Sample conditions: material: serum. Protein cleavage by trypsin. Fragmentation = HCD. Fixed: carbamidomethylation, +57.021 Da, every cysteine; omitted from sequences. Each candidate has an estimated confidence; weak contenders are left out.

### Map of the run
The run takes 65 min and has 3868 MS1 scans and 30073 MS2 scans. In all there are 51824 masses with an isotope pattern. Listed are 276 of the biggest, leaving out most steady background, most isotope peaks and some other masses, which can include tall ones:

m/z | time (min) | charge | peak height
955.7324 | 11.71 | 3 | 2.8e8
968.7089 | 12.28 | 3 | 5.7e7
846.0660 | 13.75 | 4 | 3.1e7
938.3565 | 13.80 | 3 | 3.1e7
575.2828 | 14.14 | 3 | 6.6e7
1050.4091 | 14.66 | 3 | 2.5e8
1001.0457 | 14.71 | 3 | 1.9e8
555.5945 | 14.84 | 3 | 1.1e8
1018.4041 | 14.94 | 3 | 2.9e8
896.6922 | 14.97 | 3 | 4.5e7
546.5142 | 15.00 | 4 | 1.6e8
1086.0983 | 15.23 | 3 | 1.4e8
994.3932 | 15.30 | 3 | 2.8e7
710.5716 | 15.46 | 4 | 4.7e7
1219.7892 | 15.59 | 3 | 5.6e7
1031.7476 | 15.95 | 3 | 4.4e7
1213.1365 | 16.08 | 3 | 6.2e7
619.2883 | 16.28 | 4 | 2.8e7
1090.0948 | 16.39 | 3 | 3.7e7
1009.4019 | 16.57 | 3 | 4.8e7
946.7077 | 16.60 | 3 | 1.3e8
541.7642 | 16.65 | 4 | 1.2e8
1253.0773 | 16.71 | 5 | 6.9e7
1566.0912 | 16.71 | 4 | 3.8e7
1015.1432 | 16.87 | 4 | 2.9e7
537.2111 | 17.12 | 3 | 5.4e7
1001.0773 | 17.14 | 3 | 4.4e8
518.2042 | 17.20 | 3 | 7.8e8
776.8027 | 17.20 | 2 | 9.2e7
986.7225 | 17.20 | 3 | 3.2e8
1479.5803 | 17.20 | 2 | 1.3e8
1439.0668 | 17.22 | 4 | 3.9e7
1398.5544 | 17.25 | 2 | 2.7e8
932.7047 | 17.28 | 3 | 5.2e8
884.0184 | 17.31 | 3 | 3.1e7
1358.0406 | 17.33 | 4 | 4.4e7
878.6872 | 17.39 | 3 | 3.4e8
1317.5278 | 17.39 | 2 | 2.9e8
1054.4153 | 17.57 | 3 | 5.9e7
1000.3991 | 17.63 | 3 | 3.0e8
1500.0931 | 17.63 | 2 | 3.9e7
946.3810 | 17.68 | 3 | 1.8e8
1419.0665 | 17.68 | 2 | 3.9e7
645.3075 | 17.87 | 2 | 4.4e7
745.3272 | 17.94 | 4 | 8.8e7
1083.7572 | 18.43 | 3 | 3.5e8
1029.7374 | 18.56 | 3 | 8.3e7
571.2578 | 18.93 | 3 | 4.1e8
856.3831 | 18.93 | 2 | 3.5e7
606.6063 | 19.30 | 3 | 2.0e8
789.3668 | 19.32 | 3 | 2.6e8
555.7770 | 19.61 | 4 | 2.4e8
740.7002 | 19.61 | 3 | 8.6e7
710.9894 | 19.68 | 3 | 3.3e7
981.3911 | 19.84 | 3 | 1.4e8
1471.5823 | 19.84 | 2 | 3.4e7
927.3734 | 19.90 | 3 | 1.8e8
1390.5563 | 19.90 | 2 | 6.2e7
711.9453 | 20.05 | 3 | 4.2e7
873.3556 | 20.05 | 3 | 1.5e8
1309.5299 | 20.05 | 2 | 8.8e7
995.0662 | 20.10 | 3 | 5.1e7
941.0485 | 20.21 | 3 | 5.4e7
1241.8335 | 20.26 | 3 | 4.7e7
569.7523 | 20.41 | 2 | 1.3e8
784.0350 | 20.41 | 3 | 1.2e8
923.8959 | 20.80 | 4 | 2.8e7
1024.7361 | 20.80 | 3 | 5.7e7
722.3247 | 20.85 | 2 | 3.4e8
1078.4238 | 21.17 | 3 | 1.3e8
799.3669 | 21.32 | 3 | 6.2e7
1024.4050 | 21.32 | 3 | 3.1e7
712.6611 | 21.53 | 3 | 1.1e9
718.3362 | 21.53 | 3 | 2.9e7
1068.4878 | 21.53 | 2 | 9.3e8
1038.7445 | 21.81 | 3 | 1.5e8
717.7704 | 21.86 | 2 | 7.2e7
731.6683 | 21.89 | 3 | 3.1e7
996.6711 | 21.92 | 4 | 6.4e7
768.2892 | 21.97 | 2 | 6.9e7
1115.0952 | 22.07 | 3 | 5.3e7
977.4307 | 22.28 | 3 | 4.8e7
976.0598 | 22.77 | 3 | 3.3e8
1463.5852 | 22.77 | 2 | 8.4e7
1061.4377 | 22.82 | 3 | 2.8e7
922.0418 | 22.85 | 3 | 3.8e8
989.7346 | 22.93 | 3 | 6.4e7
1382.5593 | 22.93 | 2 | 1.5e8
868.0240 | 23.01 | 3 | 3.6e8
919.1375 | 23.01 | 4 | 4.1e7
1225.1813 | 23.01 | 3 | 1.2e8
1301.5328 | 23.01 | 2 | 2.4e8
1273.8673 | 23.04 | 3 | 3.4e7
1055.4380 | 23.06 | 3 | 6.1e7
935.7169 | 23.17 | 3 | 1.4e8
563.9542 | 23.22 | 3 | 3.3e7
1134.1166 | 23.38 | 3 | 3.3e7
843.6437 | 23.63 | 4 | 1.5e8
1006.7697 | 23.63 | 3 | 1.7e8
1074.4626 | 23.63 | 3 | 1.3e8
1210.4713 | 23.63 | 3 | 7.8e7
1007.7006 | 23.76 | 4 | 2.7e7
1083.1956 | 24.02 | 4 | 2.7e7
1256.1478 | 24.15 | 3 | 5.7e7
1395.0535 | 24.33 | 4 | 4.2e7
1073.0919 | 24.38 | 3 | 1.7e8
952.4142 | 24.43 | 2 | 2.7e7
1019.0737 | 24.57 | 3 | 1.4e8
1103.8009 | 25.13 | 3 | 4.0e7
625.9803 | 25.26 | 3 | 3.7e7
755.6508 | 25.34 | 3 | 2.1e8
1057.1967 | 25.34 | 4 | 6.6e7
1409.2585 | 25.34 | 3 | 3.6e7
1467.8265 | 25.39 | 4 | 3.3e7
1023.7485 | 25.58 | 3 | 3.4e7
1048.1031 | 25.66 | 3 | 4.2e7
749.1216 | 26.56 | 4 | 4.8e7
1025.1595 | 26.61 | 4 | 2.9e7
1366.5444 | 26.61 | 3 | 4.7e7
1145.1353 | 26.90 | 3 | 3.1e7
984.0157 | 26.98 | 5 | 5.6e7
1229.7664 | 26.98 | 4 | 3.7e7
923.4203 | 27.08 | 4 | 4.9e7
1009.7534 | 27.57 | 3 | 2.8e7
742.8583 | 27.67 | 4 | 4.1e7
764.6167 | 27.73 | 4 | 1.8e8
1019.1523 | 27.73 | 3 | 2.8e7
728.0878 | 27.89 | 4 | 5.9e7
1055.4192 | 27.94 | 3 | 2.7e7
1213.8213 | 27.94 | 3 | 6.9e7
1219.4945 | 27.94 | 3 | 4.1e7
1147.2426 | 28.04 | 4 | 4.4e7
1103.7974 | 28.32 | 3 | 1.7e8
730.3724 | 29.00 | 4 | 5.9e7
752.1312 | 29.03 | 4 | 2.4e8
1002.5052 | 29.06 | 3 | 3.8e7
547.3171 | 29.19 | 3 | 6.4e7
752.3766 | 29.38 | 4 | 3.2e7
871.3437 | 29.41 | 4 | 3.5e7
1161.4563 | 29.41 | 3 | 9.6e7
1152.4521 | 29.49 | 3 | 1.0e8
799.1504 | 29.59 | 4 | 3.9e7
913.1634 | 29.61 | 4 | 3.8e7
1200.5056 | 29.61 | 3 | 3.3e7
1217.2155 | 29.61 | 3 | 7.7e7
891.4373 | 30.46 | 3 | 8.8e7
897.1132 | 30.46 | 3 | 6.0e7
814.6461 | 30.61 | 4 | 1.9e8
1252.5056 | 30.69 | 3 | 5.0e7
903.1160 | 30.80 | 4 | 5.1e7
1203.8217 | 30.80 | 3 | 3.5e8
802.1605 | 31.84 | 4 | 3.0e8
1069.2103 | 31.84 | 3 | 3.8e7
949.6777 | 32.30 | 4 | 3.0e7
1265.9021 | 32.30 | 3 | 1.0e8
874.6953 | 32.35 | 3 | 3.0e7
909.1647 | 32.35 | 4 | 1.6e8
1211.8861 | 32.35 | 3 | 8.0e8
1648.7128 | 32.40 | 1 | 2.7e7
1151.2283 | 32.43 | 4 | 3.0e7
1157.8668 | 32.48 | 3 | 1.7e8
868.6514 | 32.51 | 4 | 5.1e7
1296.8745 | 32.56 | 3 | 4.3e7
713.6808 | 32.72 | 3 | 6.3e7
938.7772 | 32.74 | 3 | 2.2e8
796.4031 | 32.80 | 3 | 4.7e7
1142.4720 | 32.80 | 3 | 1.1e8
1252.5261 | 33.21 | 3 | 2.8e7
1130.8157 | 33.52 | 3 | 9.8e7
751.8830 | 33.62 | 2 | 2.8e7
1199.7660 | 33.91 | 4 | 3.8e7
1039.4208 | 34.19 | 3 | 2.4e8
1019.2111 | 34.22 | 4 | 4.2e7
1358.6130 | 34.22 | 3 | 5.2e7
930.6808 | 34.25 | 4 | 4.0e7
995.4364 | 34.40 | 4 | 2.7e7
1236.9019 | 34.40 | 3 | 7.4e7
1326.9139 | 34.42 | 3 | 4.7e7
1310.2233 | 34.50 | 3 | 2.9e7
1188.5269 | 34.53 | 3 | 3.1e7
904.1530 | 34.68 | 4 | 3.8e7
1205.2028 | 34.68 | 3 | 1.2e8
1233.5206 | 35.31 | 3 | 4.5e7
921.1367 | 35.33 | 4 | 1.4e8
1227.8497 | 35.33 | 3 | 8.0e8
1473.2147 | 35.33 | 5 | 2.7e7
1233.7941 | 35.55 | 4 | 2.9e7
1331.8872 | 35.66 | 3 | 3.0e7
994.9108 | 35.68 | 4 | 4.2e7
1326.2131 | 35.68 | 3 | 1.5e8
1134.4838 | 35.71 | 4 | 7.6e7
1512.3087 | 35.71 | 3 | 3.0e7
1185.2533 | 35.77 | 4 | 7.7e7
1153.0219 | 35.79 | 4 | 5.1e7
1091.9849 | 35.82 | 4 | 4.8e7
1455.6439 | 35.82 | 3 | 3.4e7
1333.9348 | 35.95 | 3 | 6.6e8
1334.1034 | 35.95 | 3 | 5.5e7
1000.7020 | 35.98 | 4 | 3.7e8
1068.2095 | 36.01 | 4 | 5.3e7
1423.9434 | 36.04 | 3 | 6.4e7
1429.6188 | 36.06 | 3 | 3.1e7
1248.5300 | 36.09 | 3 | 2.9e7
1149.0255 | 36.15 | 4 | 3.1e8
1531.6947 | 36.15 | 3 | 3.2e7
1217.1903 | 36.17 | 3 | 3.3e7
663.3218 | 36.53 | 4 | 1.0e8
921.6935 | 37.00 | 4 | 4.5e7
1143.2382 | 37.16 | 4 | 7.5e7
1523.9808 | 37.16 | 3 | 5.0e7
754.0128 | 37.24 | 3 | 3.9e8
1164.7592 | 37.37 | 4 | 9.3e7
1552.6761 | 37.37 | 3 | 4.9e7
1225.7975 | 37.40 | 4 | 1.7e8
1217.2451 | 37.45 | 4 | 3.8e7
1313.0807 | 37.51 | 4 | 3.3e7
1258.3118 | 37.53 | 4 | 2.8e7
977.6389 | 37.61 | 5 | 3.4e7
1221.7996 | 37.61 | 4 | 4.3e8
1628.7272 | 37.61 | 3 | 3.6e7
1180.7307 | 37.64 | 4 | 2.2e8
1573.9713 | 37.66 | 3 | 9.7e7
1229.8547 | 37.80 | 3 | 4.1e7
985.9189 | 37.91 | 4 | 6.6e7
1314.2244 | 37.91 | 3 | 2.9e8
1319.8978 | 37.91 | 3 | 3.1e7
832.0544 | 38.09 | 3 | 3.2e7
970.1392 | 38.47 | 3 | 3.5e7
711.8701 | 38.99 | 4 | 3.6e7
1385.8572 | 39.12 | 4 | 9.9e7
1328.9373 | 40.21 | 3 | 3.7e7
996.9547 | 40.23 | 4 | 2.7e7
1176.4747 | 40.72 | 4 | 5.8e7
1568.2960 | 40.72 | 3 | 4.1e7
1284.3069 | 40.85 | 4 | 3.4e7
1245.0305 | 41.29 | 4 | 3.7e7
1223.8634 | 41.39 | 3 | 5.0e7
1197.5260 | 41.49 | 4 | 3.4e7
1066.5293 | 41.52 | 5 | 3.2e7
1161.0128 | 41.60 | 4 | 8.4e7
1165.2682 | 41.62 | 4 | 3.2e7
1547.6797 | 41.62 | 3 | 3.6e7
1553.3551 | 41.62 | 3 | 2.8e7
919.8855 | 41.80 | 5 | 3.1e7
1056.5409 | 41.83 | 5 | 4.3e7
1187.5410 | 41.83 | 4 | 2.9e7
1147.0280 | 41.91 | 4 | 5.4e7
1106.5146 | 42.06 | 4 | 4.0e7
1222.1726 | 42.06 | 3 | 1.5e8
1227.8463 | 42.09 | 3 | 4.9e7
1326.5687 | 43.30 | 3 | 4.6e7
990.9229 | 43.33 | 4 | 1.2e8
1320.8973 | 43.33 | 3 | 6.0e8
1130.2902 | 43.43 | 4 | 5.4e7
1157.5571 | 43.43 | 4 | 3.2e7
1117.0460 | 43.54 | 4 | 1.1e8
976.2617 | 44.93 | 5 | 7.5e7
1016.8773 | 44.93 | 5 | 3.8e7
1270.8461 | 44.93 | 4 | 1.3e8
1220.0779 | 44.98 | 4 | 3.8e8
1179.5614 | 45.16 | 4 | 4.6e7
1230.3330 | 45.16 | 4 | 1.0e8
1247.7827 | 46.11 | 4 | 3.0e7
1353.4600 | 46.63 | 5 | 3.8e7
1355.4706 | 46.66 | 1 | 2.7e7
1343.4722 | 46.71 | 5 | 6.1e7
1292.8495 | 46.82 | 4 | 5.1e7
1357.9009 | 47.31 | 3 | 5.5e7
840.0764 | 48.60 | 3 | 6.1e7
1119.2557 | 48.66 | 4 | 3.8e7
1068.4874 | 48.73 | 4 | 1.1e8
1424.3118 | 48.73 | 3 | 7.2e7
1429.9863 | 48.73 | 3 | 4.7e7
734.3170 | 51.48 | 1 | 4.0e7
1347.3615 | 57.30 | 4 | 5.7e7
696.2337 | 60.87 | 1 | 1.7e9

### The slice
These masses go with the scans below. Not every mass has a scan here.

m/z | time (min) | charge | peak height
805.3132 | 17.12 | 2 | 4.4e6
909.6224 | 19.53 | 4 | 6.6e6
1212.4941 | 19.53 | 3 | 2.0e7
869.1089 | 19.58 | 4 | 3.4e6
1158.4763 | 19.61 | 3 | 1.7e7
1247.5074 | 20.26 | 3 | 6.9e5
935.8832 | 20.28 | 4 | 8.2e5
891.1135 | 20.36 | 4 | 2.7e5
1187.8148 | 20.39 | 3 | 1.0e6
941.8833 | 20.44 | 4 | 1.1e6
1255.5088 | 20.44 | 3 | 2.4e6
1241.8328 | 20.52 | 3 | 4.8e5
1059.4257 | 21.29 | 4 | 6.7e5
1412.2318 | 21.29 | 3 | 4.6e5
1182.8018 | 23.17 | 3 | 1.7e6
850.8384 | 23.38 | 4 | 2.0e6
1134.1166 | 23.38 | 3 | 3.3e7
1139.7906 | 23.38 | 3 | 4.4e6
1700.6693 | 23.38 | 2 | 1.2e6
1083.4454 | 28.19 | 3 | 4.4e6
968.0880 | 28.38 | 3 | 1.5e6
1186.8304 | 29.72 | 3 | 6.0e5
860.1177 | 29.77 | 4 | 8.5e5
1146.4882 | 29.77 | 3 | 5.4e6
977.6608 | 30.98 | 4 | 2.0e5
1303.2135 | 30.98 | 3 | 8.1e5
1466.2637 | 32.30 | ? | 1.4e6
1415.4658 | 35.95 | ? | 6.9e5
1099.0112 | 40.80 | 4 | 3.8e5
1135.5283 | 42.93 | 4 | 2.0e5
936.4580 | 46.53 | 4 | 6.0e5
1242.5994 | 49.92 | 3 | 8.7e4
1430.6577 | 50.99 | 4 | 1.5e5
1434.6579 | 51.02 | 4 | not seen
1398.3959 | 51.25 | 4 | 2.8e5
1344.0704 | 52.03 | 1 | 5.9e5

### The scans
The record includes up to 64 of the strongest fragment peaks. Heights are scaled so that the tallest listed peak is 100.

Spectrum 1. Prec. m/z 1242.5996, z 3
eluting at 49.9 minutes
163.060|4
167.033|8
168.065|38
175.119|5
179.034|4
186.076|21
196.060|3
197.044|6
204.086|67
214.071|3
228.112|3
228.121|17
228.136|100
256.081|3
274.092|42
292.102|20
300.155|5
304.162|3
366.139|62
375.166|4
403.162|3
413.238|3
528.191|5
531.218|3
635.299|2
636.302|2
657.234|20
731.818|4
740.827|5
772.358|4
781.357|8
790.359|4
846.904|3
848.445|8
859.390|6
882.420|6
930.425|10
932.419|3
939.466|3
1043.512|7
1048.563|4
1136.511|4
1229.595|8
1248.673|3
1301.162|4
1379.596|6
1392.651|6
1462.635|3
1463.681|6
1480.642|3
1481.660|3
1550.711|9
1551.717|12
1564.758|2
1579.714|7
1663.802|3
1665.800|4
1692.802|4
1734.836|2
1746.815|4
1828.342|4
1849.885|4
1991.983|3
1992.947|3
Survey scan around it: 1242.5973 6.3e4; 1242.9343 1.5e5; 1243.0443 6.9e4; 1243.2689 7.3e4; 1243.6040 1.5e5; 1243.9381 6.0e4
Identified fragments: 175.119 -> y1, 304.162 -> y2, 635.299 -> y5, 772.358 -> y6, 859.390 -> y7, 930.425 -> y8, 1043.512 -> y9, 1229.595 -> y10, 1392.651 -> y11, 1463.681 -> y12, 1550.711 -> y13, 1663.802 -> y14, 1734.836 -> y15, 1849.885 -> y16, 403.162 -> b4, 531.218 -> b5, 1136.511 -> b11, 1379.596 -> b13, 1480.642 -> b14, 740.827 -> b14²⁺, 1579.714 -> b15, 790.359 -> b15²⁺, 1692.802 -> b16, 846.904 -> b16²⁺, 882.420 -> b17²⁺, 1462.635 -> b14-H2O, 731.818 -> b14-H2O²⁺, 781.357 -> b15-H2O²⁺, 1746.815 -> b17-NH3, 375.166 -> a4, 1551.717 -> a15, 300.155 -> internal ALD, 413.238 -> internal IALD
Hits:
1. [Gln->pyro-Glu]-QGSFQGGFRSTQDTVIALDALSAYWIASHTTEER (confidence 99%)

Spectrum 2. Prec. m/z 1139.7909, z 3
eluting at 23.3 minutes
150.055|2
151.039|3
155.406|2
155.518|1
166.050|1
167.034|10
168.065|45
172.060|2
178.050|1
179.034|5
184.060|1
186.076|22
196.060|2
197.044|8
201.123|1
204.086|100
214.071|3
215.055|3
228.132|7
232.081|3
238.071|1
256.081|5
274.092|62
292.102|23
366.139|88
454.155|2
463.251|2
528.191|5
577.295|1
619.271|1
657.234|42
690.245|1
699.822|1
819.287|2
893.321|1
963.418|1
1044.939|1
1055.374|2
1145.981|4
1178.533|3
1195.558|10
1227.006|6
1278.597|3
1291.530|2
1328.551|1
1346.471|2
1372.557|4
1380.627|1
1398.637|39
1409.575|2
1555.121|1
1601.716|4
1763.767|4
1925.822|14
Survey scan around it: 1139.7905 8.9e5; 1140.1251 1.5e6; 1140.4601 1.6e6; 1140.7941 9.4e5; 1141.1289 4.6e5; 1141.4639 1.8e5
Identified fragments: 463.251 -> y4, 577.295 -> y5, 619.271 -> b5, 201.123 -> a2, 168.065 -> oxonium HexNAc-2H2O, 186.076 -> oxonium HexNAc-H2O, 204.086 -> oxonium HexNAc, 274.092 -> oxonium NeuAc-H2O, 292.102 -> oxonium NeuAc, 366.139 -> oxonium HexHexNAc, 528.191 -> oxonium Hex2HexNAc, 657.234 -> oxonium HexHexNAcNeuAc, 699.822 -> Y1²⁺, 963.418 -> Y4²⁺, 1195.558 -> Y0, 1398.637 -> Y1, 1601.716 -> Y2, 1763.767 -> Y3, 1925.822 -> Y4
Hits:
1. DIENFNSTQK plus an N-glycan near 2222 Da; its composition is open (confidence 90%)

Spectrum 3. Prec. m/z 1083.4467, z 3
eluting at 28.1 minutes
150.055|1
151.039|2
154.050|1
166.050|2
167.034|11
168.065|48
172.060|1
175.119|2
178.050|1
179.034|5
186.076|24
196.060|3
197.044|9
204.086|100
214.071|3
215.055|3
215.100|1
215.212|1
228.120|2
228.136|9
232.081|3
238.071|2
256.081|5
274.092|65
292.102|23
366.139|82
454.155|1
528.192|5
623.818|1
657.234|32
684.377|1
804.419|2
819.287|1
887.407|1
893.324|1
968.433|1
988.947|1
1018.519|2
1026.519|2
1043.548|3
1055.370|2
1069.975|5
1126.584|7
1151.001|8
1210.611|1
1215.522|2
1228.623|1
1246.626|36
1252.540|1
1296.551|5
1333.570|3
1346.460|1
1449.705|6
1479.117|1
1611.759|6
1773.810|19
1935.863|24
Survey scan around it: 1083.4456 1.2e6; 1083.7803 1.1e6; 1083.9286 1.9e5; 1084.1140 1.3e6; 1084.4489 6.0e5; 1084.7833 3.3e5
Identified fragments: none
Hits: unassigned

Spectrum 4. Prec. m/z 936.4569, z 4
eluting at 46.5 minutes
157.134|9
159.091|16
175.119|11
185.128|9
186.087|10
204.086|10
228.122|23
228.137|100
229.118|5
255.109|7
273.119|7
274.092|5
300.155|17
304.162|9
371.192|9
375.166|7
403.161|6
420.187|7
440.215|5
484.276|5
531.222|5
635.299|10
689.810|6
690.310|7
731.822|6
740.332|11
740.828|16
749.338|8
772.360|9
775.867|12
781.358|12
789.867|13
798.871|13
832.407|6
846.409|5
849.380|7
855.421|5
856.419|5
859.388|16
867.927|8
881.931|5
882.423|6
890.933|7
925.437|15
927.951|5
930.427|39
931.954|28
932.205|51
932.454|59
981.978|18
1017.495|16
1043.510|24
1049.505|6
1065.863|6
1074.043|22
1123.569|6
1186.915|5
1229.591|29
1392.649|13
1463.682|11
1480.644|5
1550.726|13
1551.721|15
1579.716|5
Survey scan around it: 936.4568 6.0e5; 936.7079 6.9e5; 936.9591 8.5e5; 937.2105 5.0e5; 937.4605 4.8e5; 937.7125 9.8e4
Against scan 1, the neutral mass is about 17.02 Da heavier. Recurring here: that scan's y6, y7, y8, y9, y10, y11, y12 and y13. Shifted by that mass, divided by the ion's charge: that scan's b4 to 420.187, b14²⁺ to 749.338, b15²⁺ to 798.871, b16²⁺ to 855.421, b17²⁺ to 890.933.
Identified fragments: 175.119 -> y1, 304.162 -> y2, 635.299 -> y5, 772.360 -> y6, 859.388 -> y7, 930.427 -> y8, 1043.510 -> y9, 1229.591 -> y10, 1392.649 -> y11, 1463.682 -> y12, 1550.726 -> y13, 775.867 -> y13²⁺, 832.407 -> y14²⁺, 867.927 -> y15²⁺, 925.437 -> y16²⁺, 981.978 -> y17²⁺, 1017.495 -> y18²⁺, 1074.043 -> y19²⁺, 1123.569 -> y20²⁺, 1065.863 -> y29³⁺, 186.087 -> b2, 273.119 -> b3, 420.187 -> b4, 749.338 -> b14²⁺, 798.871 -> b15²⁺, 855.421 -> b16²⁺, 890.933 -> b17²⁺, 255.109 -> b3-H2O, 403.161 -> b4-NH3, 531.222 -> b5-NH3, 689.810 -> b13-H2O²⁺, 690.310 -> b13-NH3²⁺, 1480.644 -> b14-NH3, 740.332 -> b14-H2O²⁺, 740.828 -> b14-NH3²⁺, 1579.716 -> b15-NH3, 789.867 -> b15-H2O²⁺, 846.409 -> b16-H2O²⁺, 881.931 -> b17-H2O²⁺, 882.423 -> b17-NH3²⁺, 931.954 -> precursor-H2O⁴⁺, 932.205 -> precursor-NH3⁴⁺, 157.134 -> internal IA-CO, 185.128 -> internal IA, 229.118 -> internal LD, 300.155 -> internal ALD, 371.192 -> internal ALDA, 159.091 -> immonium W, 932.454 -> precursor-NH3⁴⁺ M+1, 1551.721 -> y13 M+1
Hits:
1. QGSFQGGFRSTQDTVIALDALSAYWIASHTTEER (confidence 99%)

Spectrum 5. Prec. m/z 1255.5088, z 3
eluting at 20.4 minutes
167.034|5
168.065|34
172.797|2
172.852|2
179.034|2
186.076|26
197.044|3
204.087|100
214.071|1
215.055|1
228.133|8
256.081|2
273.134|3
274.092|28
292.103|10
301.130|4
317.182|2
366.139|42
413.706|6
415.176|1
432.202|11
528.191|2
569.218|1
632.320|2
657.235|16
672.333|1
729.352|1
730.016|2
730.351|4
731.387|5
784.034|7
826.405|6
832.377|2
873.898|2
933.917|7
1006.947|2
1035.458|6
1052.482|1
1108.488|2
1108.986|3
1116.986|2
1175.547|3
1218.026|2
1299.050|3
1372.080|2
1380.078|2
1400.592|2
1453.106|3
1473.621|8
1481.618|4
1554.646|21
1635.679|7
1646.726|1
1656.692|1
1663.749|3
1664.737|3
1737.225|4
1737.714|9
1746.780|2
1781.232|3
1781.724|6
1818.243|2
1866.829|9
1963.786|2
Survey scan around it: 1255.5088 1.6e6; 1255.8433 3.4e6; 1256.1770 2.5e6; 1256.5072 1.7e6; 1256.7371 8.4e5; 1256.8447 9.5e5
Identified fragments: 432.202 -> y3, 632.320 -> y5, 731.387 -> y6, 301.130 -> b2, 415.176 -> y3-NH3, 273.134 -> a2, 168.065 -> oxonium HexNAc-2H2O, 186.076 -> oxonium HexNAc-H2O, 204.087 -> oxonium HexNAc, 274.092 -> oxonium NeuAc-H2O, 292.103 -> oxonium NeuAc, 366.139 -> oxonium HexHexNAc, 528.191 -> oxonium Hex2HexNAc, 657.235 -> oxonium HexHexNAcNeuAc, 832.377 -> Y0²⁺, 933.917 -> Y1²⁺, 1006.947 -> Y1+Fuc²⁺, 1035.458 -> Y2²⁺, 1108.488 -> Y2+Fuc²⁺, 1663.749 -> Y0, 1866.829 -> Y1, 1108.986 -> Y2+Fuc²⁺ M+1
Hits:
1. HYTN[Glycan:HexNAc5Hex4Fuc1NeuAc1]SSQDVTVPCR (confidence 90%)

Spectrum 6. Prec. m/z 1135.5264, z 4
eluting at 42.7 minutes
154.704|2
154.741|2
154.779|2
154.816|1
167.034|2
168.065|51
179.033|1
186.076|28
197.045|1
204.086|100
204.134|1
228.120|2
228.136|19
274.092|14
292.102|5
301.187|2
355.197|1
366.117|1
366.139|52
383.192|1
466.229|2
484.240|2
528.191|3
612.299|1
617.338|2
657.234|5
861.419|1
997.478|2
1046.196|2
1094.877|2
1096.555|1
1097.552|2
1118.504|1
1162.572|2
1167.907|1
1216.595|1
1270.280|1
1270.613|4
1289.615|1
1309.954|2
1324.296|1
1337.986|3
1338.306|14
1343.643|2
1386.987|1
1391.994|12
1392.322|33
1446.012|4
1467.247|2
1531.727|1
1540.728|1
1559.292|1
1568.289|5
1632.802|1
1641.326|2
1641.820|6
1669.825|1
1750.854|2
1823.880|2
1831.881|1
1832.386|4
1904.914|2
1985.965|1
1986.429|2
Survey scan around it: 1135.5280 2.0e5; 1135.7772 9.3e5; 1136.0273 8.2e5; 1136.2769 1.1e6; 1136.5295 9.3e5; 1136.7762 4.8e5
Identified fragments: none
Hits: none found

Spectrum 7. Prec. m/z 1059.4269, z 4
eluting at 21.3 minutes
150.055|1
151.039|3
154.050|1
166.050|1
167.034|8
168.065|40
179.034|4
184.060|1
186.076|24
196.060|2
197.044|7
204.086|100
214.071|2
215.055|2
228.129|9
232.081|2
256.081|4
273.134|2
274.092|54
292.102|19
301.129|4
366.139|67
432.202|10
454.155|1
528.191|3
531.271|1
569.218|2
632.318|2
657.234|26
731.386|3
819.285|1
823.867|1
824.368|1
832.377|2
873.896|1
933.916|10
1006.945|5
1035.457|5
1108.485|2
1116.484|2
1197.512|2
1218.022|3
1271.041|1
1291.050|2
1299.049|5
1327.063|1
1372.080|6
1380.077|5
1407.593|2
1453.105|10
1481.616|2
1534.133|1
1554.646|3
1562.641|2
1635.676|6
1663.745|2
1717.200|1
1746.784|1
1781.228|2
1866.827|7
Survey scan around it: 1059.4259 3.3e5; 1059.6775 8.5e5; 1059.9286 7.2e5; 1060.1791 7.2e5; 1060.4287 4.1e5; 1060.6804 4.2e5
Identified fragments: 432.202 -> y3, 531.271 -> y4, 632.318 -> y5, 731.386 -> y6, 301.129 -> b2, 273.134 -> a2, 168.065 -> oxonium HexNAc-2H2O, 186.076 -> oxonium HexNAc-H2O, 204.086 -> oxonium HexNAc, 274.092 -> oxonium NeuAc-H2O, 292.102 -> oxonium NeuAc, 366.139 -> oxonium HexHexNAc, 528.191 -> oxonium Hex2HexNAc, 657.234 -> oxonium HexHexNAcNeuAc, 832.377 -> Y0²⁺, 933.916 -> Y1²⁺, 1006.945 -> Y1+Fuc²⁺, 1035.457 -> Y2²⁺, 1108.485 -> Y2+Fuc²⁺, 1116.484 -> Y3²⁺, 1197.512 -> Y4²⁺, 1663.745 -> Y0, 1866.827 -> Y1
Hits:
1. HYTNSSQDVTVPCR with an N-glycan of about 2571 Da, composition not settled (confidence 90%)

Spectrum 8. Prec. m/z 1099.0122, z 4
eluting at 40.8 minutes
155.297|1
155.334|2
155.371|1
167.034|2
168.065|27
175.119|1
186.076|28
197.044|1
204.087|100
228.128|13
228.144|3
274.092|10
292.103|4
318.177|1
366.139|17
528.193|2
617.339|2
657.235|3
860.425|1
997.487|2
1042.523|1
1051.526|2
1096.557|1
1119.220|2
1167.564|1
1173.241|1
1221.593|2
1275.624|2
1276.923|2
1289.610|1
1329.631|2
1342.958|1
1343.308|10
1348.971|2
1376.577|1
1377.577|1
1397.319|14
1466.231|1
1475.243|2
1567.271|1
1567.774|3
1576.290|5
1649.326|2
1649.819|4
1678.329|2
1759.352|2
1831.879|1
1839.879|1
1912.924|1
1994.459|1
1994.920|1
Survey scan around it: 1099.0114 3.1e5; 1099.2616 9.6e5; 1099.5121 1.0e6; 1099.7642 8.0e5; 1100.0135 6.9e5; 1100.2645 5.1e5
Identified fragments: 318.177 -> y3, 617.339 -> y5, 860.425 -> y7, 997.487 -> y8, 1096.557 -> y9, 168.065 -> oxonium HexNAc-2H2O, 186.076 -> oxonium HexNAc-H2O, 204.087 -> oxonium HexNAc, 366.139 -> oxonium HexHexNAc, 528.193 -> oxonium Hex2HexNAc, 1167.564 -> Y3³⁺, 1221.593 -> Y4³⁺, 1831.879 -> Y4²⁺, 1912.924 -> Y5²⁺
Hits:
1. EEQFNSTFRVVSVLTVVHQDWLNGK, glycosylated (about 1461 Da of glycan, composition uncertain) (confidence 90%)

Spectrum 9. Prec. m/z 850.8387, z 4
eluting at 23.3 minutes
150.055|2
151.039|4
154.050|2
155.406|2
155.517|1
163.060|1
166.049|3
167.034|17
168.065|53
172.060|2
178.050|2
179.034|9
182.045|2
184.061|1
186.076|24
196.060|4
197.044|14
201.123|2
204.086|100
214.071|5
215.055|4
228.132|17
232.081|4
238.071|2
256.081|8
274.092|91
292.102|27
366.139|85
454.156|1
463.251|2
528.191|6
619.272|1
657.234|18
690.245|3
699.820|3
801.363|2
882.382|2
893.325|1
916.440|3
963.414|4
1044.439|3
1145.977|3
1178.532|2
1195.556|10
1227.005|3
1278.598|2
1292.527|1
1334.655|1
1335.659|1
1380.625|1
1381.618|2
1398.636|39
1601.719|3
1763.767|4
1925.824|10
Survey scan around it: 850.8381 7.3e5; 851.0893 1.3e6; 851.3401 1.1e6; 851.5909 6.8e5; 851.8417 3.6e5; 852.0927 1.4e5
Identified fragments: 463.251 -> y4, 619.272 -> b5, 201.123 -> a2, 168.065 -> oxonium HexNAc-2H2O, 186.076 -> oxonium HexNAc-H2O, 204.086 -> oxonium HexNAc, 274.092 -> oxonium NeuAc-H2O, 292.102 -> oxonium NeuAc, 366.139 -> oxonium HexHexNAc, 528.191 -> oxonium Hex2HexNAc, 657.234 -> oxonium HexHexNAcNeuAc, 699.820 -> Y1²⁺, 801.363 -> Y2²⁺, 882.382 -> Y3²⁺, 963.414 -> Y4²⁺, 1044.439 -> Y5²⁺, 1195.556 -> Y0, 1398.636 -> Y1, 1601.719 -> Y2, 1763.767 -> Y3, 1925.824 -> Y4
Hits:
1. DIENFN[Glycan:HexNAc4Hex5NeuAc2]STQK (confidence 90%)

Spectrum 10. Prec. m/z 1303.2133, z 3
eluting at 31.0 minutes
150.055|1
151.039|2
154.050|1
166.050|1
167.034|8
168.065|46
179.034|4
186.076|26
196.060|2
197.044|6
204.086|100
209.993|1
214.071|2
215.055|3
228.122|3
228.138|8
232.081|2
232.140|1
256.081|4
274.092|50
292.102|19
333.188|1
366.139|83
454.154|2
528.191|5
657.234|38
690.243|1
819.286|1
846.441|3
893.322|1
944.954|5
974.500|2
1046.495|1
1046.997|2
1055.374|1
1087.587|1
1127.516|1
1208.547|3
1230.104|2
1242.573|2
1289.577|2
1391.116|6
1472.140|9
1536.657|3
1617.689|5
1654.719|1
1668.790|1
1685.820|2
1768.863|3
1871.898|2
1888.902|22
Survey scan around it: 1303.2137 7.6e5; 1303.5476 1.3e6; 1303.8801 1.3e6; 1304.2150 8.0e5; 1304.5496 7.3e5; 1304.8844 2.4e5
Identified fragments: 232.140 -> y2, 333.188 -> y3, 846.441 -> y8, 974.500 -> y9, 1087.587 -> y10, 168.065 -> oxonium HexNAc-2H2O, 186.076 -> oxonium HexNAc-H2O, 204.086 -> oxonium HexNAc, 274.092 -> oxonium NeuAc-H2O, 292.102 -> oxonium NeuAc, 366.139 -> oxonium HexHexNAc, 528.191 -> oxonium Hex2HexNAc, 657.234 -> oxonium HexHexNAcNeuAc, 944.954 -> Y1²⁺, 1046.495 -> Y2²⁺, 1127.516 -> Y3²⁺, 1208.547 -> Y4²⁺, 1289.577 -> Y5²⁺, 1685.820 -> Y0, 1888.902 -> Y1, 1046.997 -> Y2²⁺ M+1
Hits:
1. FNSSYLQGTNQITGR plus an N-glycan near 2222 Da; its composition is open (confidence 90%)

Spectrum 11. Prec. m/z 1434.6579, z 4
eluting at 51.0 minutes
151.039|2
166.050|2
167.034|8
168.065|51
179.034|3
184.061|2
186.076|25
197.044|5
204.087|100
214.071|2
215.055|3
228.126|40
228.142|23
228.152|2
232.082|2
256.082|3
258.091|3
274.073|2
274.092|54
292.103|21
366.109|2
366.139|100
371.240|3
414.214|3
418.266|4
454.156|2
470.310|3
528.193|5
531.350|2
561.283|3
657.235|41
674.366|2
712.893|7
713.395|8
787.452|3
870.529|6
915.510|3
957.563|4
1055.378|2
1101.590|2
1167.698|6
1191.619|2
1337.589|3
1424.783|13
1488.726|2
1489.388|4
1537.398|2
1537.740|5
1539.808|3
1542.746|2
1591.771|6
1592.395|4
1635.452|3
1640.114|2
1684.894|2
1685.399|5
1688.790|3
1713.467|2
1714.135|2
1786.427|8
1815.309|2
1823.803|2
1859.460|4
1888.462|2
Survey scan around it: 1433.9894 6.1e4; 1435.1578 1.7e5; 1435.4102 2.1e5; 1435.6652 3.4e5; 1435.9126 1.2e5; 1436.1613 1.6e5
Identified fragments: 418.266 -> y4, 531.350 -> y5, 870.529 -> y8, 957.563 -> y9, 1167.698 -> y11, 1424.783 -> y13, 712.893 -> y13²⁺, 1539.808 -> y14, 414.214 -> b3, 561.283 -> b4, 674.366 -> b5, 787.452 -> b6, 915.510 -> b8, 1101.590 -> b9, 168.065 -> oxonium HexNAc-2H2O, 186.076 -> oxonium HexNAc-H2O, 204.087 -> oxonium HexNAc, 274.092 -> oxonium NeuAc-H2O, 292.103 -> oxonium NeuAc, 366.139 -> oxonium HexHexNAc, 528.193 -> oxonium Hex2HexNAc, 657.235 -> oxonium HexHexNAcNeuAc, 1684.894 -> Y0²⁺, 1786.427 -> Y1²⁺, 258.091 -> internal PC, 713.395 -> y13²⁺ M+1, 1685.399 -> Y0²⁺ M+1
Hits:
1. LYHFLLGAWSLNATELDPCPLSPELLGLTK plus an N-glycan near 2367 Da; its composition is open (confidence 90%)

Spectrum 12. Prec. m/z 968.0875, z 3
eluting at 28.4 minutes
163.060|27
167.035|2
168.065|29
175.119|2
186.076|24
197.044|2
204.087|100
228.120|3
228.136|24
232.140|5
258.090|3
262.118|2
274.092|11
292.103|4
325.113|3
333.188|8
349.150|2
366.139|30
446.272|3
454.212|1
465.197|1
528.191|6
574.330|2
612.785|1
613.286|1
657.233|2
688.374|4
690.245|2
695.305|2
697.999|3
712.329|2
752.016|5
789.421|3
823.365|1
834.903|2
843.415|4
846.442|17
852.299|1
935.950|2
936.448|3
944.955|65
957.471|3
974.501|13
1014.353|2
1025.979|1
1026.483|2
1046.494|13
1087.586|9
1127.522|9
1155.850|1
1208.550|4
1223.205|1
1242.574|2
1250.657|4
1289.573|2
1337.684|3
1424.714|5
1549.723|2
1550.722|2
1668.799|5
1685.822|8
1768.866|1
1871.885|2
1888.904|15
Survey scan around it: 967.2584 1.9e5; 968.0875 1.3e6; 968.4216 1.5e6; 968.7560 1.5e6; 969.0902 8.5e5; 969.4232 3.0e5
Identified fragments: 175.119 -> y1, 232.140 -> y2, 333.188 -> y3, 446.272 -> y4, 574.330 -> y5, 688.374 -> y6, 789.421 -> y7, 846.442 -> y8, 974.501 -> y9, 1087.586 -> y10, 1250.657 -> y11, 1337.684 -> y12, 1424.714 -> y13, 262.118 -> b2, 349.150 -> b3, 712.329 -> b6, 957.471 -> y9-NH3, 695.305 -> b6-NH3, 823.365 -> b7-NH3, 168.065 -> oxonium HexNAc-2H2O, 186.076 -> oxonium HexNAc-H2O, 204.087 -> oxonium HexNAc, 366.139 -> oxonium HexHexNAc, 528.191 -> oxonium Hex2HexNAc, 697.999 -> Y2³⁺, 752.016 -> Y3³⁺, 843.415 -> Y0²⁺, 944.955 -> Y1²⁺, 1046.494 -> Y2²⁺, 1127.522 -> Y3²⁺, 1208.550 -> Y4²⁺, 1289.573 -> Y5²⁺, 1685.822 -> Y0, 1888.904 -> Y1
Hits:
1. FNSSYLQGTNQITGR carrying about 1216 Da of N-glycan of unsettled composition (confidence 90%)

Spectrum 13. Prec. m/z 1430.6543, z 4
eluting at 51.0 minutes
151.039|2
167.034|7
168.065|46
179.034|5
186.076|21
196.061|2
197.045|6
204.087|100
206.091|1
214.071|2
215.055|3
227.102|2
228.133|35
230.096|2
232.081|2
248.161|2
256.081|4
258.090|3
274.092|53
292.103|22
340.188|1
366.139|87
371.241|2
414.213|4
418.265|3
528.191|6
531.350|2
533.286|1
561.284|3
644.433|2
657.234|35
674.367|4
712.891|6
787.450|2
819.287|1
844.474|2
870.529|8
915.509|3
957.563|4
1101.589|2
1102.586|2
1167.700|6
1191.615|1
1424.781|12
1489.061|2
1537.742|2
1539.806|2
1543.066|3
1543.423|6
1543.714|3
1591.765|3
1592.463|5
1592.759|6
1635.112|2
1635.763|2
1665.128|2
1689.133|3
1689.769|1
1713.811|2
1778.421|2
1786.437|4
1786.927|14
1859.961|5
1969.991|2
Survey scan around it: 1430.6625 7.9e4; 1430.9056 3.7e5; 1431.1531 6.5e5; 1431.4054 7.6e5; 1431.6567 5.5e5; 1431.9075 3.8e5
Identified fragments: none
Hits: no peptide assigned

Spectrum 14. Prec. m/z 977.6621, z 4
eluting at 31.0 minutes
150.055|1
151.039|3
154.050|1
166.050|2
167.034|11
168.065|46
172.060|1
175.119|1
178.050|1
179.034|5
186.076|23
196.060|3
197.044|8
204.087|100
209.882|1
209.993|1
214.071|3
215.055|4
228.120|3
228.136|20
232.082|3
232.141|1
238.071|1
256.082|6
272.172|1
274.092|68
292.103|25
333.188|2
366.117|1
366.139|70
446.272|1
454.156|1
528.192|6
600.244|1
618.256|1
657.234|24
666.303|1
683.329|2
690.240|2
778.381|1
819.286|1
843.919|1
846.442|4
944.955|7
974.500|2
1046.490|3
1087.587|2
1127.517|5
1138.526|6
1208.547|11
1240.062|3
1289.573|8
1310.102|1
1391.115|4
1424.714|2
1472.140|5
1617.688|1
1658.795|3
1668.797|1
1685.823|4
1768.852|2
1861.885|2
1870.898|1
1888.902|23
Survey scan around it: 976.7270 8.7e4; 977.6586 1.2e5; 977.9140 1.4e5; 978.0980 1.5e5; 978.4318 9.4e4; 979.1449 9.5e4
Identified fragments: 175.119 -> y1, 232.141 -> y2, 333.188 -> y3, 446.272 -> y4, 846.442 -> y8, 974.500 -> y9, 1087.587 -> y10, 1424.714 -> y13, 168.065 -> oxonium HexNAc-2H2O, 186.076 -> oxonium HexNAc-H2O, 204.087 -> oxonium HexNAc, 274.092 -> oxonium NeuAc-H2O, 292.103 -> oxonium NeuAc, 366.139 -> oxonium HexHexNAc, 528.192 -> oxonium Hex2HexNAc, 657.234 -> oxonium HexHexNAcNeuAc, 944.955 -> Y1²⁺, 1046.490 -> Y2²⁺, 1127.517 -> Y3²⁺, 1208.547 -> Y4²⁺, 1289.573 -> Y5²⁺, 1685.823 -> Y0, 1888.902 -> Y1
Hits:
1. FNSSYLQGTNQITGR with an N-glycan of about 2222 Da, composition not settled (confidence 90%)

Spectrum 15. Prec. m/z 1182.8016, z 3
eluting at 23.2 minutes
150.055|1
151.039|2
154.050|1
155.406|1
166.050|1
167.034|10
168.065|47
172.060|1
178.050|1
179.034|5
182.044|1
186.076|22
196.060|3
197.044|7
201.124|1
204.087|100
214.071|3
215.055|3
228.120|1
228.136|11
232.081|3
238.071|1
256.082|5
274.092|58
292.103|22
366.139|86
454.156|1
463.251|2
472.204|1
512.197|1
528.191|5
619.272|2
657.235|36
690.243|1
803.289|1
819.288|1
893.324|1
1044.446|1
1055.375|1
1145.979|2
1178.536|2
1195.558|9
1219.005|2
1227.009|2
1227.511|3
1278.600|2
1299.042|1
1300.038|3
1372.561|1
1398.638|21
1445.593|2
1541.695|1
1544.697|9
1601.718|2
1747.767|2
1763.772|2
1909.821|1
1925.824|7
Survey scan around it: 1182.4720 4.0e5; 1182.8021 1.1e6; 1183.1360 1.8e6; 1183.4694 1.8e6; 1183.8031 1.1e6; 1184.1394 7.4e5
Identified fragments: 463.251 -> y4, 472.204 -> b4, 619.272 -> b5, 201.124 -> a2, 168.065 -> oxonium HexNAc-2H2O, 186.076 -> oxonium HexNAc-H2O, 204.087 -> oxonium HexNAc, 274.092 -> oxonium NeuAc-H2O, 292.103 -> oxonium NeuAc, 366.139 -> oxonium HexHexNAc, 512.197 -> oxonium HexHexNAcFuc, 528.191 -> oxonium Hex2HexNAc, 657.235 -> oxonium HexHexNAcNeuAc, 1044.446 -> Y5²⁺, 1195.558 -> Y0, 1398.638 -> Y1, 1544.697 -> Y1+Fuc, 1601.718 -> Y2, 1747.767 -> Y2+Fuc, 1763.772 -> Y3, 1925.824 -> Y4
Hits:
1. DIENFN[Glycan:HexNAc4Hex5Fuc1NeuAc2]STQK (confidence 90%)

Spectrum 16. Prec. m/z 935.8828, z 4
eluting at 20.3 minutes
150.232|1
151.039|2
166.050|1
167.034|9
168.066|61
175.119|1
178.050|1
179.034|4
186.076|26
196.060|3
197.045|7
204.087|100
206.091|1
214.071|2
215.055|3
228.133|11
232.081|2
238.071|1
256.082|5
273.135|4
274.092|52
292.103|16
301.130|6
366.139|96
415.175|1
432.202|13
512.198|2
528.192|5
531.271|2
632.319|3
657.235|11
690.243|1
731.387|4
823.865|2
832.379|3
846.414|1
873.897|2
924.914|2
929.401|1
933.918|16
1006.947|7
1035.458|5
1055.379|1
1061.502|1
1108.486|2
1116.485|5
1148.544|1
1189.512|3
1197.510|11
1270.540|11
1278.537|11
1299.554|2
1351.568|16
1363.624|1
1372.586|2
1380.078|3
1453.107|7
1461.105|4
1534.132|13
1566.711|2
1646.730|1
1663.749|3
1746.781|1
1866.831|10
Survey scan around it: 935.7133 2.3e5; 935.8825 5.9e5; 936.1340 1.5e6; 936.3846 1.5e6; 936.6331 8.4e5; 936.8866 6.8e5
Identified fragments: 175.119 -> y1, 432.202 -> y3, 531.271 -> y4, 632.319 -> y5, 731.387 -> y6, 846.414 -> y7, 1061.502 -> y9, 1148.544 -> y10, 1363.624 -> y12, 301.130 -> b2, 415.175 -> y3-NH3, 273.135 -> a2, 168.066 -> oxonium HexNAc-2H2O, 186.076 -> oxonium HexNAc-H2O, 204.087 -> oxonium HexNAc, 366.139 -> oxonium HexHexNAc, 512.198 -> oxonium HexHexNAcFuc, 528.192 -> oxonium Hex2HexNAc, 832.379 -> Y0²⁺, 933.918 -> Y1²⁺, 1006.947 -> Y1+Fuc²⁺, 1035.458 -> Y2²⁺, 1108.486 -> Y2+Fuc²⁺, 1116.485 -> Y3²⁺, 1197.510 -> Y4²⁺, 1278.537 -> Y5²⁺, 1663.749 -> Y0, 1866.831 -> Y1
Hits:
1. HYTNSSQDVTVPCR, glycosylated (about 2077 Da of glycan, composition uncertain) (confidence 90%)

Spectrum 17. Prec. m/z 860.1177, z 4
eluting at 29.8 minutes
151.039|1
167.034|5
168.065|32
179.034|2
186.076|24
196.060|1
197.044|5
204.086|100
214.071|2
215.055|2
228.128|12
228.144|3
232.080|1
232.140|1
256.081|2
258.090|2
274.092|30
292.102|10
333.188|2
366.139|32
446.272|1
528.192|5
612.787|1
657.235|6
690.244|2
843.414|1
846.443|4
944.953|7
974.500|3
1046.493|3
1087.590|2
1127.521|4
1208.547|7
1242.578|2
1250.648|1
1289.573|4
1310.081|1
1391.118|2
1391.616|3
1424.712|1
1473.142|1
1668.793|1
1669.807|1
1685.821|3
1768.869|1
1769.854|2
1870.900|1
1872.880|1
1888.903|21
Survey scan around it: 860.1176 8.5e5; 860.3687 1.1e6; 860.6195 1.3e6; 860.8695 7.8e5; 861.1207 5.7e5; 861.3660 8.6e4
Identified fragments: 232.140 -> y2, 333.188 -> y3, 446.272 -> y4, 846.443 -> y8, 974.500 -> y9, 1087.590 -> y10, 1250.648 -> y11, 1424.712 -> y13, 168.065 -> oxonium HexNAc-2H2O, 186.076 -> oxonium HexNAc-H2O, 204.086 -> oxonium HexNAc, 274.092 -> oxonium NeuAc-H2O, 292.102 -> oxonium NeuAc, 366.139 -> oxonium HexHexNAc, 528.192 -> oxonium Hex2HexNAc, 657.235 -> oxonium HexHexNAcNeuAc, 843.414 -> Y0²⁺, 944.953 -> Y1²⁺, 1046.493 -> Y2²⁺, 1127.521 -> Y3²⁺, 1208.547 -> Y4²⁺, 1289.573 -> Y5²⁺, 1685.821 -> Y0, 1888.903 -> Y1
Hits:
1. FN[Glycan:HexNAc4Hex4NeuAc1]SSYLQGTNQITGR (confidence 90%)

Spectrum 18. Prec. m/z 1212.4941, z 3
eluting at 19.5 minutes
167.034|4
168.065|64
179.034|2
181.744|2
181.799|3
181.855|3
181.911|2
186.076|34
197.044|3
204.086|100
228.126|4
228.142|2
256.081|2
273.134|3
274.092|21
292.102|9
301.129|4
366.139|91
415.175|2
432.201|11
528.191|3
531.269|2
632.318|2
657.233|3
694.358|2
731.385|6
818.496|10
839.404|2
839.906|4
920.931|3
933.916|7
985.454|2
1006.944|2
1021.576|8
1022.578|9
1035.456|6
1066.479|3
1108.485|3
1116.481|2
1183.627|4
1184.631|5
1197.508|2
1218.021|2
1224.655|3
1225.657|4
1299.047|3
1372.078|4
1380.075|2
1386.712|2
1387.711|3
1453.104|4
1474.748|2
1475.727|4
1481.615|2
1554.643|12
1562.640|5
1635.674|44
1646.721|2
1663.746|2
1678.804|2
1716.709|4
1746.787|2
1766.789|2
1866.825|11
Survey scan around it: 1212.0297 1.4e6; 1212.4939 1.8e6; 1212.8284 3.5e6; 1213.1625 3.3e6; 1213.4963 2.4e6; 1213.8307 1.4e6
Identified fragments: 432.201 -> y3, 531.269 -> y4, 632.318 -> y5, 731.385 -> y6, 301.129 -> b2, 415.175 -> y3-NH3, 273.134 -> a2, 168.065 -> oxonium HexNAc-2H2O, 186.076 -> oxonium HexNAc-H2O, 204.086 -> oxonium HexNAc, 366.139 -> oxonium HexHexNAc, 528.191 -> oxonium Hex2HexNAc, 933.916 -> Y1²⁺, 1006.944 -> Y1+Fuc²⁺, 1035.456 -> Y2²⁺, 1108.485 -> Y2+Fuc²⁺, 1197.508 -> Y4²⁺, 1663.746 -> Y0, 1866.825 -> Y1
Hits:
1. HYTNSSQDVTVPCR carrying about 1972 Da of N-glycan of unsettled composition (confidence 90%)

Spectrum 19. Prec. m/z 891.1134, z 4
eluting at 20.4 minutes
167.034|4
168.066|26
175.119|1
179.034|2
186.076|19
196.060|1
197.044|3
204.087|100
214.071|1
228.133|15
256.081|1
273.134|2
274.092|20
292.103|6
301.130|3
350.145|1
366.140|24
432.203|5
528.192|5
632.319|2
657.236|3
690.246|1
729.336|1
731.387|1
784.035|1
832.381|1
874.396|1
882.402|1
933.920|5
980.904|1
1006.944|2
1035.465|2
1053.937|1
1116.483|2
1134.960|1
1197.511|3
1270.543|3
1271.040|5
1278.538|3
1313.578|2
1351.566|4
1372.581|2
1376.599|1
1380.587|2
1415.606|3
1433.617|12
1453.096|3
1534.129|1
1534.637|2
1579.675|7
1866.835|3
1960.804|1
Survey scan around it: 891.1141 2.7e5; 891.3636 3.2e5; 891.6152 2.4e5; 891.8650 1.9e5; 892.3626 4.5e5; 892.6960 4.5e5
Identified fragments: 175.119 -> y1, 432.203 -> y3, 632.319 -> y5, 731.387 -> y6, 301.130 -> b2, 273.134 -> a2, 168.066 -> oxonium HexNAc-2H2O, 186.076 -> oxonium HexNAc-H2O, 204.087 -> oxonium HexNAc, 274.092 -> oxonium NeuAc-H2O, 292.103 -> oxonium NeuAc, 366.140 -> oxonium HexHexNAc, 528.192 -> oxonium Hex2HexNAc, 657.236 -> oxonium HexHexNAcNeuAc, 832.381 -> Y0²⁺, 933.920 -> Y1²⁺, 1006.944 -> Y1+Fuc²⁺, 1035.465 -> Y2²⁺, 1116.483 -> Y3²⁺, 1197.511 -> Y4²⁺, 1278.538 -> Y5²⁺, 1866.835 -> Y1
Hits:
1. HYTN[Glycan:HexNAc4Hex4Fuc1NeuAc1]SSQDVTVPCR (confidence 90%)

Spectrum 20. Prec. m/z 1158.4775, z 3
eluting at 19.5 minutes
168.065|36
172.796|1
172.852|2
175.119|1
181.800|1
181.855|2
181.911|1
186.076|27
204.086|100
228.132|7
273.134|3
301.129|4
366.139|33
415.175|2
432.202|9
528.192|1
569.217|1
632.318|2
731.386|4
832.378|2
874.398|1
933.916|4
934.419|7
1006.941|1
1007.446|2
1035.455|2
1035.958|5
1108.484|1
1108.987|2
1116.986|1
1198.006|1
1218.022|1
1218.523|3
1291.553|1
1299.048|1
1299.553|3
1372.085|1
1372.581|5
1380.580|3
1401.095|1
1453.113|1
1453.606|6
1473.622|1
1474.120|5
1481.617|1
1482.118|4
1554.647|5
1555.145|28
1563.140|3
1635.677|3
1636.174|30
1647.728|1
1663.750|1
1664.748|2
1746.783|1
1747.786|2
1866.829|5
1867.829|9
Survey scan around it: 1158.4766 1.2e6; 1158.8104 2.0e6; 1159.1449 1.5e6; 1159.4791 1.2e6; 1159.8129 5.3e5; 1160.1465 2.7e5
Identified fragments: 175.119 -> y1, 432.202 -> y3, 632.318 -> y5, 731.386 -> y6, 301.129 -> b2, 415.175 -> y3-NH3, 273.134 -> a2, 168.065 -> oxonium HexNAc-2H2O, 186.076 -> oxonium HexNAc-H2O, 204.086 -> oxonium HexNAc, 366.139 -> oxonium HexHexNAc, 528.192 -> oxonium Hex2HexNAc, 832.378 -> Y0²⁺, 933.916 -> Y1²⁺, 1006.941 -> Y1+Fuc²⁺, 1035.455 -> Y2²⁺, 1108.484 -> Y2+Fuc²⁺, 1663.750 -> Y0, 1866.829 -> Y1, 934.419 -> Y1²⁺ M+1, 1007.446 -> Y1+Fuc²⁺ M+1, 1035.958 -> Y2²⁺ M+1, 1108.987 -> Y2+Fuc²⁺ M+1, 1664.748 -> Y0 M+1, 1867.829 -> Y1 M+1
Hits:
1. HYTN[Glycan:HexNAc5Hex4Fuc1]SSQDVTVPCR (confidence 90%)

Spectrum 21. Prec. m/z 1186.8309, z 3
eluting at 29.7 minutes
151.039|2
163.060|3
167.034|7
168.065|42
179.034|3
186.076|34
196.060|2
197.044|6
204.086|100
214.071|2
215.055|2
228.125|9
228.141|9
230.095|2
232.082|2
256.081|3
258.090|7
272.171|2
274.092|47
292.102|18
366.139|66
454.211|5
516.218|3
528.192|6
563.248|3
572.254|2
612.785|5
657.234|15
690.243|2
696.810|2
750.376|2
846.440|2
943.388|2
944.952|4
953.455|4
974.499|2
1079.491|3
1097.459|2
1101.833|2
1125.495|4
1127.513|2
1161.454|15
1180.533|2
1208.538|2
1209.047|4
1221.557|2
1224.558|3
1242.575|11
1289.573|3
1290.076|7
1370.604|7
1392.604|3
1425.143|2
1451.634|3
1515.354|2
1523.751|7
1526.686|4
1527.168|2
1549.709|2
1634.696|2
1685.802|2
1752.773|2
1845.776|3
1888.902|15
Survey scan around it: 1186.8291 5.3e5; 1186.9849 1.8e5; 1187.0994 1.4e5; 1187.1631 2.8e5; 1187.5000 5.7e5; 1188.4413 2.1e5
Identified fragments: none
Hits: unidentified

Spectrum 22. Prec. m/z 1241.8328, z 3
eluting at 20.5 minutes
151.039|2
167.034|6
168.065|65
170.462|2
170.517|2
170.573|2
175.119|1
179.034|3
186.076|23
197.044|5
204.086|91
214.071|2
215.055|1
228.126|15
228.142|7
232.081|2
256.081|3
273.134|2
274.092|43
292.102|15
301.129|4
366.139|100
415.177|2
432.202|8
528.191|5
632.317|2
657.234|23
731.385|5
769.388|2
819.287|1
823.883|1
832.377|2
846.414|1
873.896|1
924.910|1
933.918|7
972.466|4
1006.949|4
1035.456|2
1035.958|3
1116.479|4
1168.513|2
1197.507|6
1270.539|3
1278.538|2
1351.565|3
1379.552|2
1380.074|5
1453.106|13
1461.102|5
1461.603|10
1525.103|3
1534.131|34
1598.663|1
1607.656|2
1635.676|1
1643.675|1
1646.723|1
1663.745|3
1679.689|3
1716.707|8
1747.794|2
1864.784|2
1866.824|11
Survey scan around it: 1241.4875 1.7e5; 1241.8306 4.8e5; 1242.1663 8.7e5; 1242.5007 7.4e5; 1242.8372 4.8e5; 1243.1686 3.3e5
Identified fragments: 175.119 -> y1, 432.202 -> y3, 632.317 -> y5, 731.385 -> y6, 846.414 -> y7, 301.129 -> b2, 415.177 -> y3-NH3, 273.134 -> a2, 168.065 -> oxonium HexNAc-2H2O, 186.076 -> oxonium HexNAc-H2O, 204.086 -> oxonium HexNAc, 274.092 -> oxonium NeuAc-H2O, 292.102 -> oxonium NeuAc, 366.139 -> oxonium HexHexNAc, 528.191 -> oxonium Hex2HexNAc, 657.234 -> oxonium HexHexNAcNeuAc, 832.377 -> Y0²⁺, 933.918 -> Y1²⁺, 1006.949 -> Y1+Fuc²⁺, 1035.456 -> Y2²⁺, 1197.507 -> Y4²⁺, 1278.538 -> Y5²⁺, 1663.745 -> Y0, 1866.824 -> Y1, 1035.958 -> Y2²⁺ M+1
Hits:
1. HYTN[Glycan:HexNAc4Hex5Fuc1NeuAc1]SSQDVTVPCR (confidence 90%)

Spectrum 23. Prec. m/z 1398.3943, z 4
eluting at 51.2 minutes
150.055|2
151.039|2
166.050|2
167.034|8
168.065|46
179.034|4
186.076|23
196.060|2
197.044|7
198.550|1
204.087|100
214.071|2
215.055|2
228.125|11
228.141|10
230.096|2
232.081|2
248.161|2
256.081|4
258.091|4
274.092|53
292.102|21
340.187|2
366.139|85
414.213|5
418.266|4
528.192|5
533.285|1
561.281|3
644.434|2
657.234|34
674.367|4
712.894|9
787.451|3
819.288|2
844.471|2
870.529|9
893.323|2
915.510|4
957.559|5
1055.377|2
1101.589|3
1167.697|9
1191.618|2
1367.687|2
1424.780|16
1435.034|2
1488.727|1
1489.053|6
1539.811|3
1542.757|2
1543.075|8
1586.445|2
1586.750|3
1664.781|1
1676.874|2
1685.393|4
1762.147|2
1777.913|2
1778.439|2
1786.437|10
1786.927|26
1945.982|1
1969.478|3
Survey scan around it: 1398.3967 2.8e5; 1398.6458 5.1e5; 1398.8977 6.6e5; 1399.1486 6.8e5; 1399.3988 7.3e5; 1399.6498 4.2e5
Identified fragments: none
Hits: no confident match

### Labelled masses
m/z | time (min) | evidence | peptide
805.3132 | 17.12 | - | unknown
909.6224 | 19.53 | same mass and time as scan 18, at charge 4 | HYTNSSQDVTVPCR with an N-glycan of about 1972 Da, composition not settled
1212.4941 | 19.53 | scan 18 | HYTNSSQDVTVPCR, glycosylated (about 1972 Da of glycan, composition uncertain)
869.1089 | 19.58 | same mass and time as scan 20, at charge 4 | HYTN[Glycan:HexNAc5Hex4Fuc1]SSQDVTVPCR
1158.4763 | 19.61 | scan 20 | HYTN[Glycan:HexNAc5Hex4Fuc1]SSQDVTVPCR
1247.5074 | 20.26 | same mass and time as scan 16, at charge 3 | HYTNSSQDVTVPCR with an N-glycan of about 2077 Da, composition not settled
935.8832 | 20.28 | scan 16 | HYTNSSQDVTVPCR, glycosylated (about 2077 Da of glycan, composition uncertain)
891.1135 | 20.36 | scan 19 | HYTN[Glycan:HexNAc4Hex4Fuc1NeuAc1]SSQDVTVPCR
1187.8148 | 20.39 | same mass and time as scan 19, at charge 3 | HYTN[Glycan:HexNAc4Hex4Fuc1NeuAc1]SSQDVTVPCR
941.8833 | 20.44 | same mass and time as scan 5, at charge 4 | HYTN[Glycan:HexNAc5Hex4Fuc1NeuAc1]SSQDVTVPCR
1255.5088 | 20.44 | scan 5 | HYTN[Glycan:HexNAc5Hex4Fuc1NeuAc1]SSQDVTVPCR
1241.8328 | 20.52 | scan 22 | HYTN[Glycan:HexNAc4Hex5Fuc1NeuAc1]SSQDVTVPCR
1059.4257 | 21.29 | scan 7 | HYTNSSQDVTVPCR plus an N-glycan near 2571 Da; its composition is open
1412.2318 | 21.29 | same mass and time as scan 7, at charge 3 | HYTNSSQDVTVPCR with an N-glycan of about 2571 Da, composition not settled
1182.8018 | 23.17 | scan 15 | DIENFN[Glycan:HexNAc4Hex5Fuc1NeuAc2]STQK
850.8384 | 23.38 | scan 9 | DIENFN[Glycan:HexNAc4Hex5NeuAc2]STQK
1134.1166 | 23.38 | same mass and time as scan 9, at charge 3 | DIENFN[Glycan:HexNAc4Hex5NeuAc2]STQK
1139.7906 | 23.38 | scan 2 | DIENFNSTQK, glycosylated (about 2222 Da of glycan, composition uncertain)
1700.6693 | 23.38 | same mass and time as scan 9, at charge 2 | DIENFN[Glycan:HexNAc4Hex5NeuAc2]STQK
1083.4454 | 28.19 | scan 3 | unknown
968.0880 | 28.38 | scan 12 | FNSSYLQGTNQITGR, glycosylated (about 1216 Da of glycan, composition uncertain)
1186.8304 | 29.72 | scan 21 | unknown
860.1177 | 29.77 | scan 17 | FN[Glycan:HexNAc4Hex4NeuAc1]SSYLQGTNQITGR
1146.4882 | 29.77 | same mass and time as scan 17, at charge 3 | FN[Glycan:HexNAc4Hex4NeuAc1]SSYLQGTNQITGR
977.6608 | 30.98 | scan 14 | FNSSYLQGTNQITGR, glycosylated (about 2222 Da of glycan, composition uncertain)
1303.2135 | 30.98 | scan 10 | FNSSYLQGTNQITGR, glycosylated (about 2222 Da of glycan, composition uncertain)
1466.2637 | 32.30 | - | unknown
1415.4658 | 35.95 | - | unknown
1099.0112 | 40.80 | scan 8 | EEQFNSTFRVVSVLTVVHQDWLNGK plus an N-glycan near 1461 Da; its composition is open
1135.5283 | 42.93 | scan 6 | unknown
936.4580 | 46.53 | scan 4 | QGSFQGGFRSTQDTVIALDALSAYWIASHTTEER
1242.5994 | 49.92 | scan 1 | [Gln->pyro-Glu]-QGSFQGGFRSTQDTVIALDALSAYWIASHTTEER
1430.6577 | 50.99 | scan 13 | unknown
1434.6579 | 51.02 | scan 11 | LYHFLLGAWSLNATELDPCPLSPELLGLTK carrying about 2367 Da of N-glycan of unsettled composition
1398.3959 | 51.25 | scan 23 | unknown
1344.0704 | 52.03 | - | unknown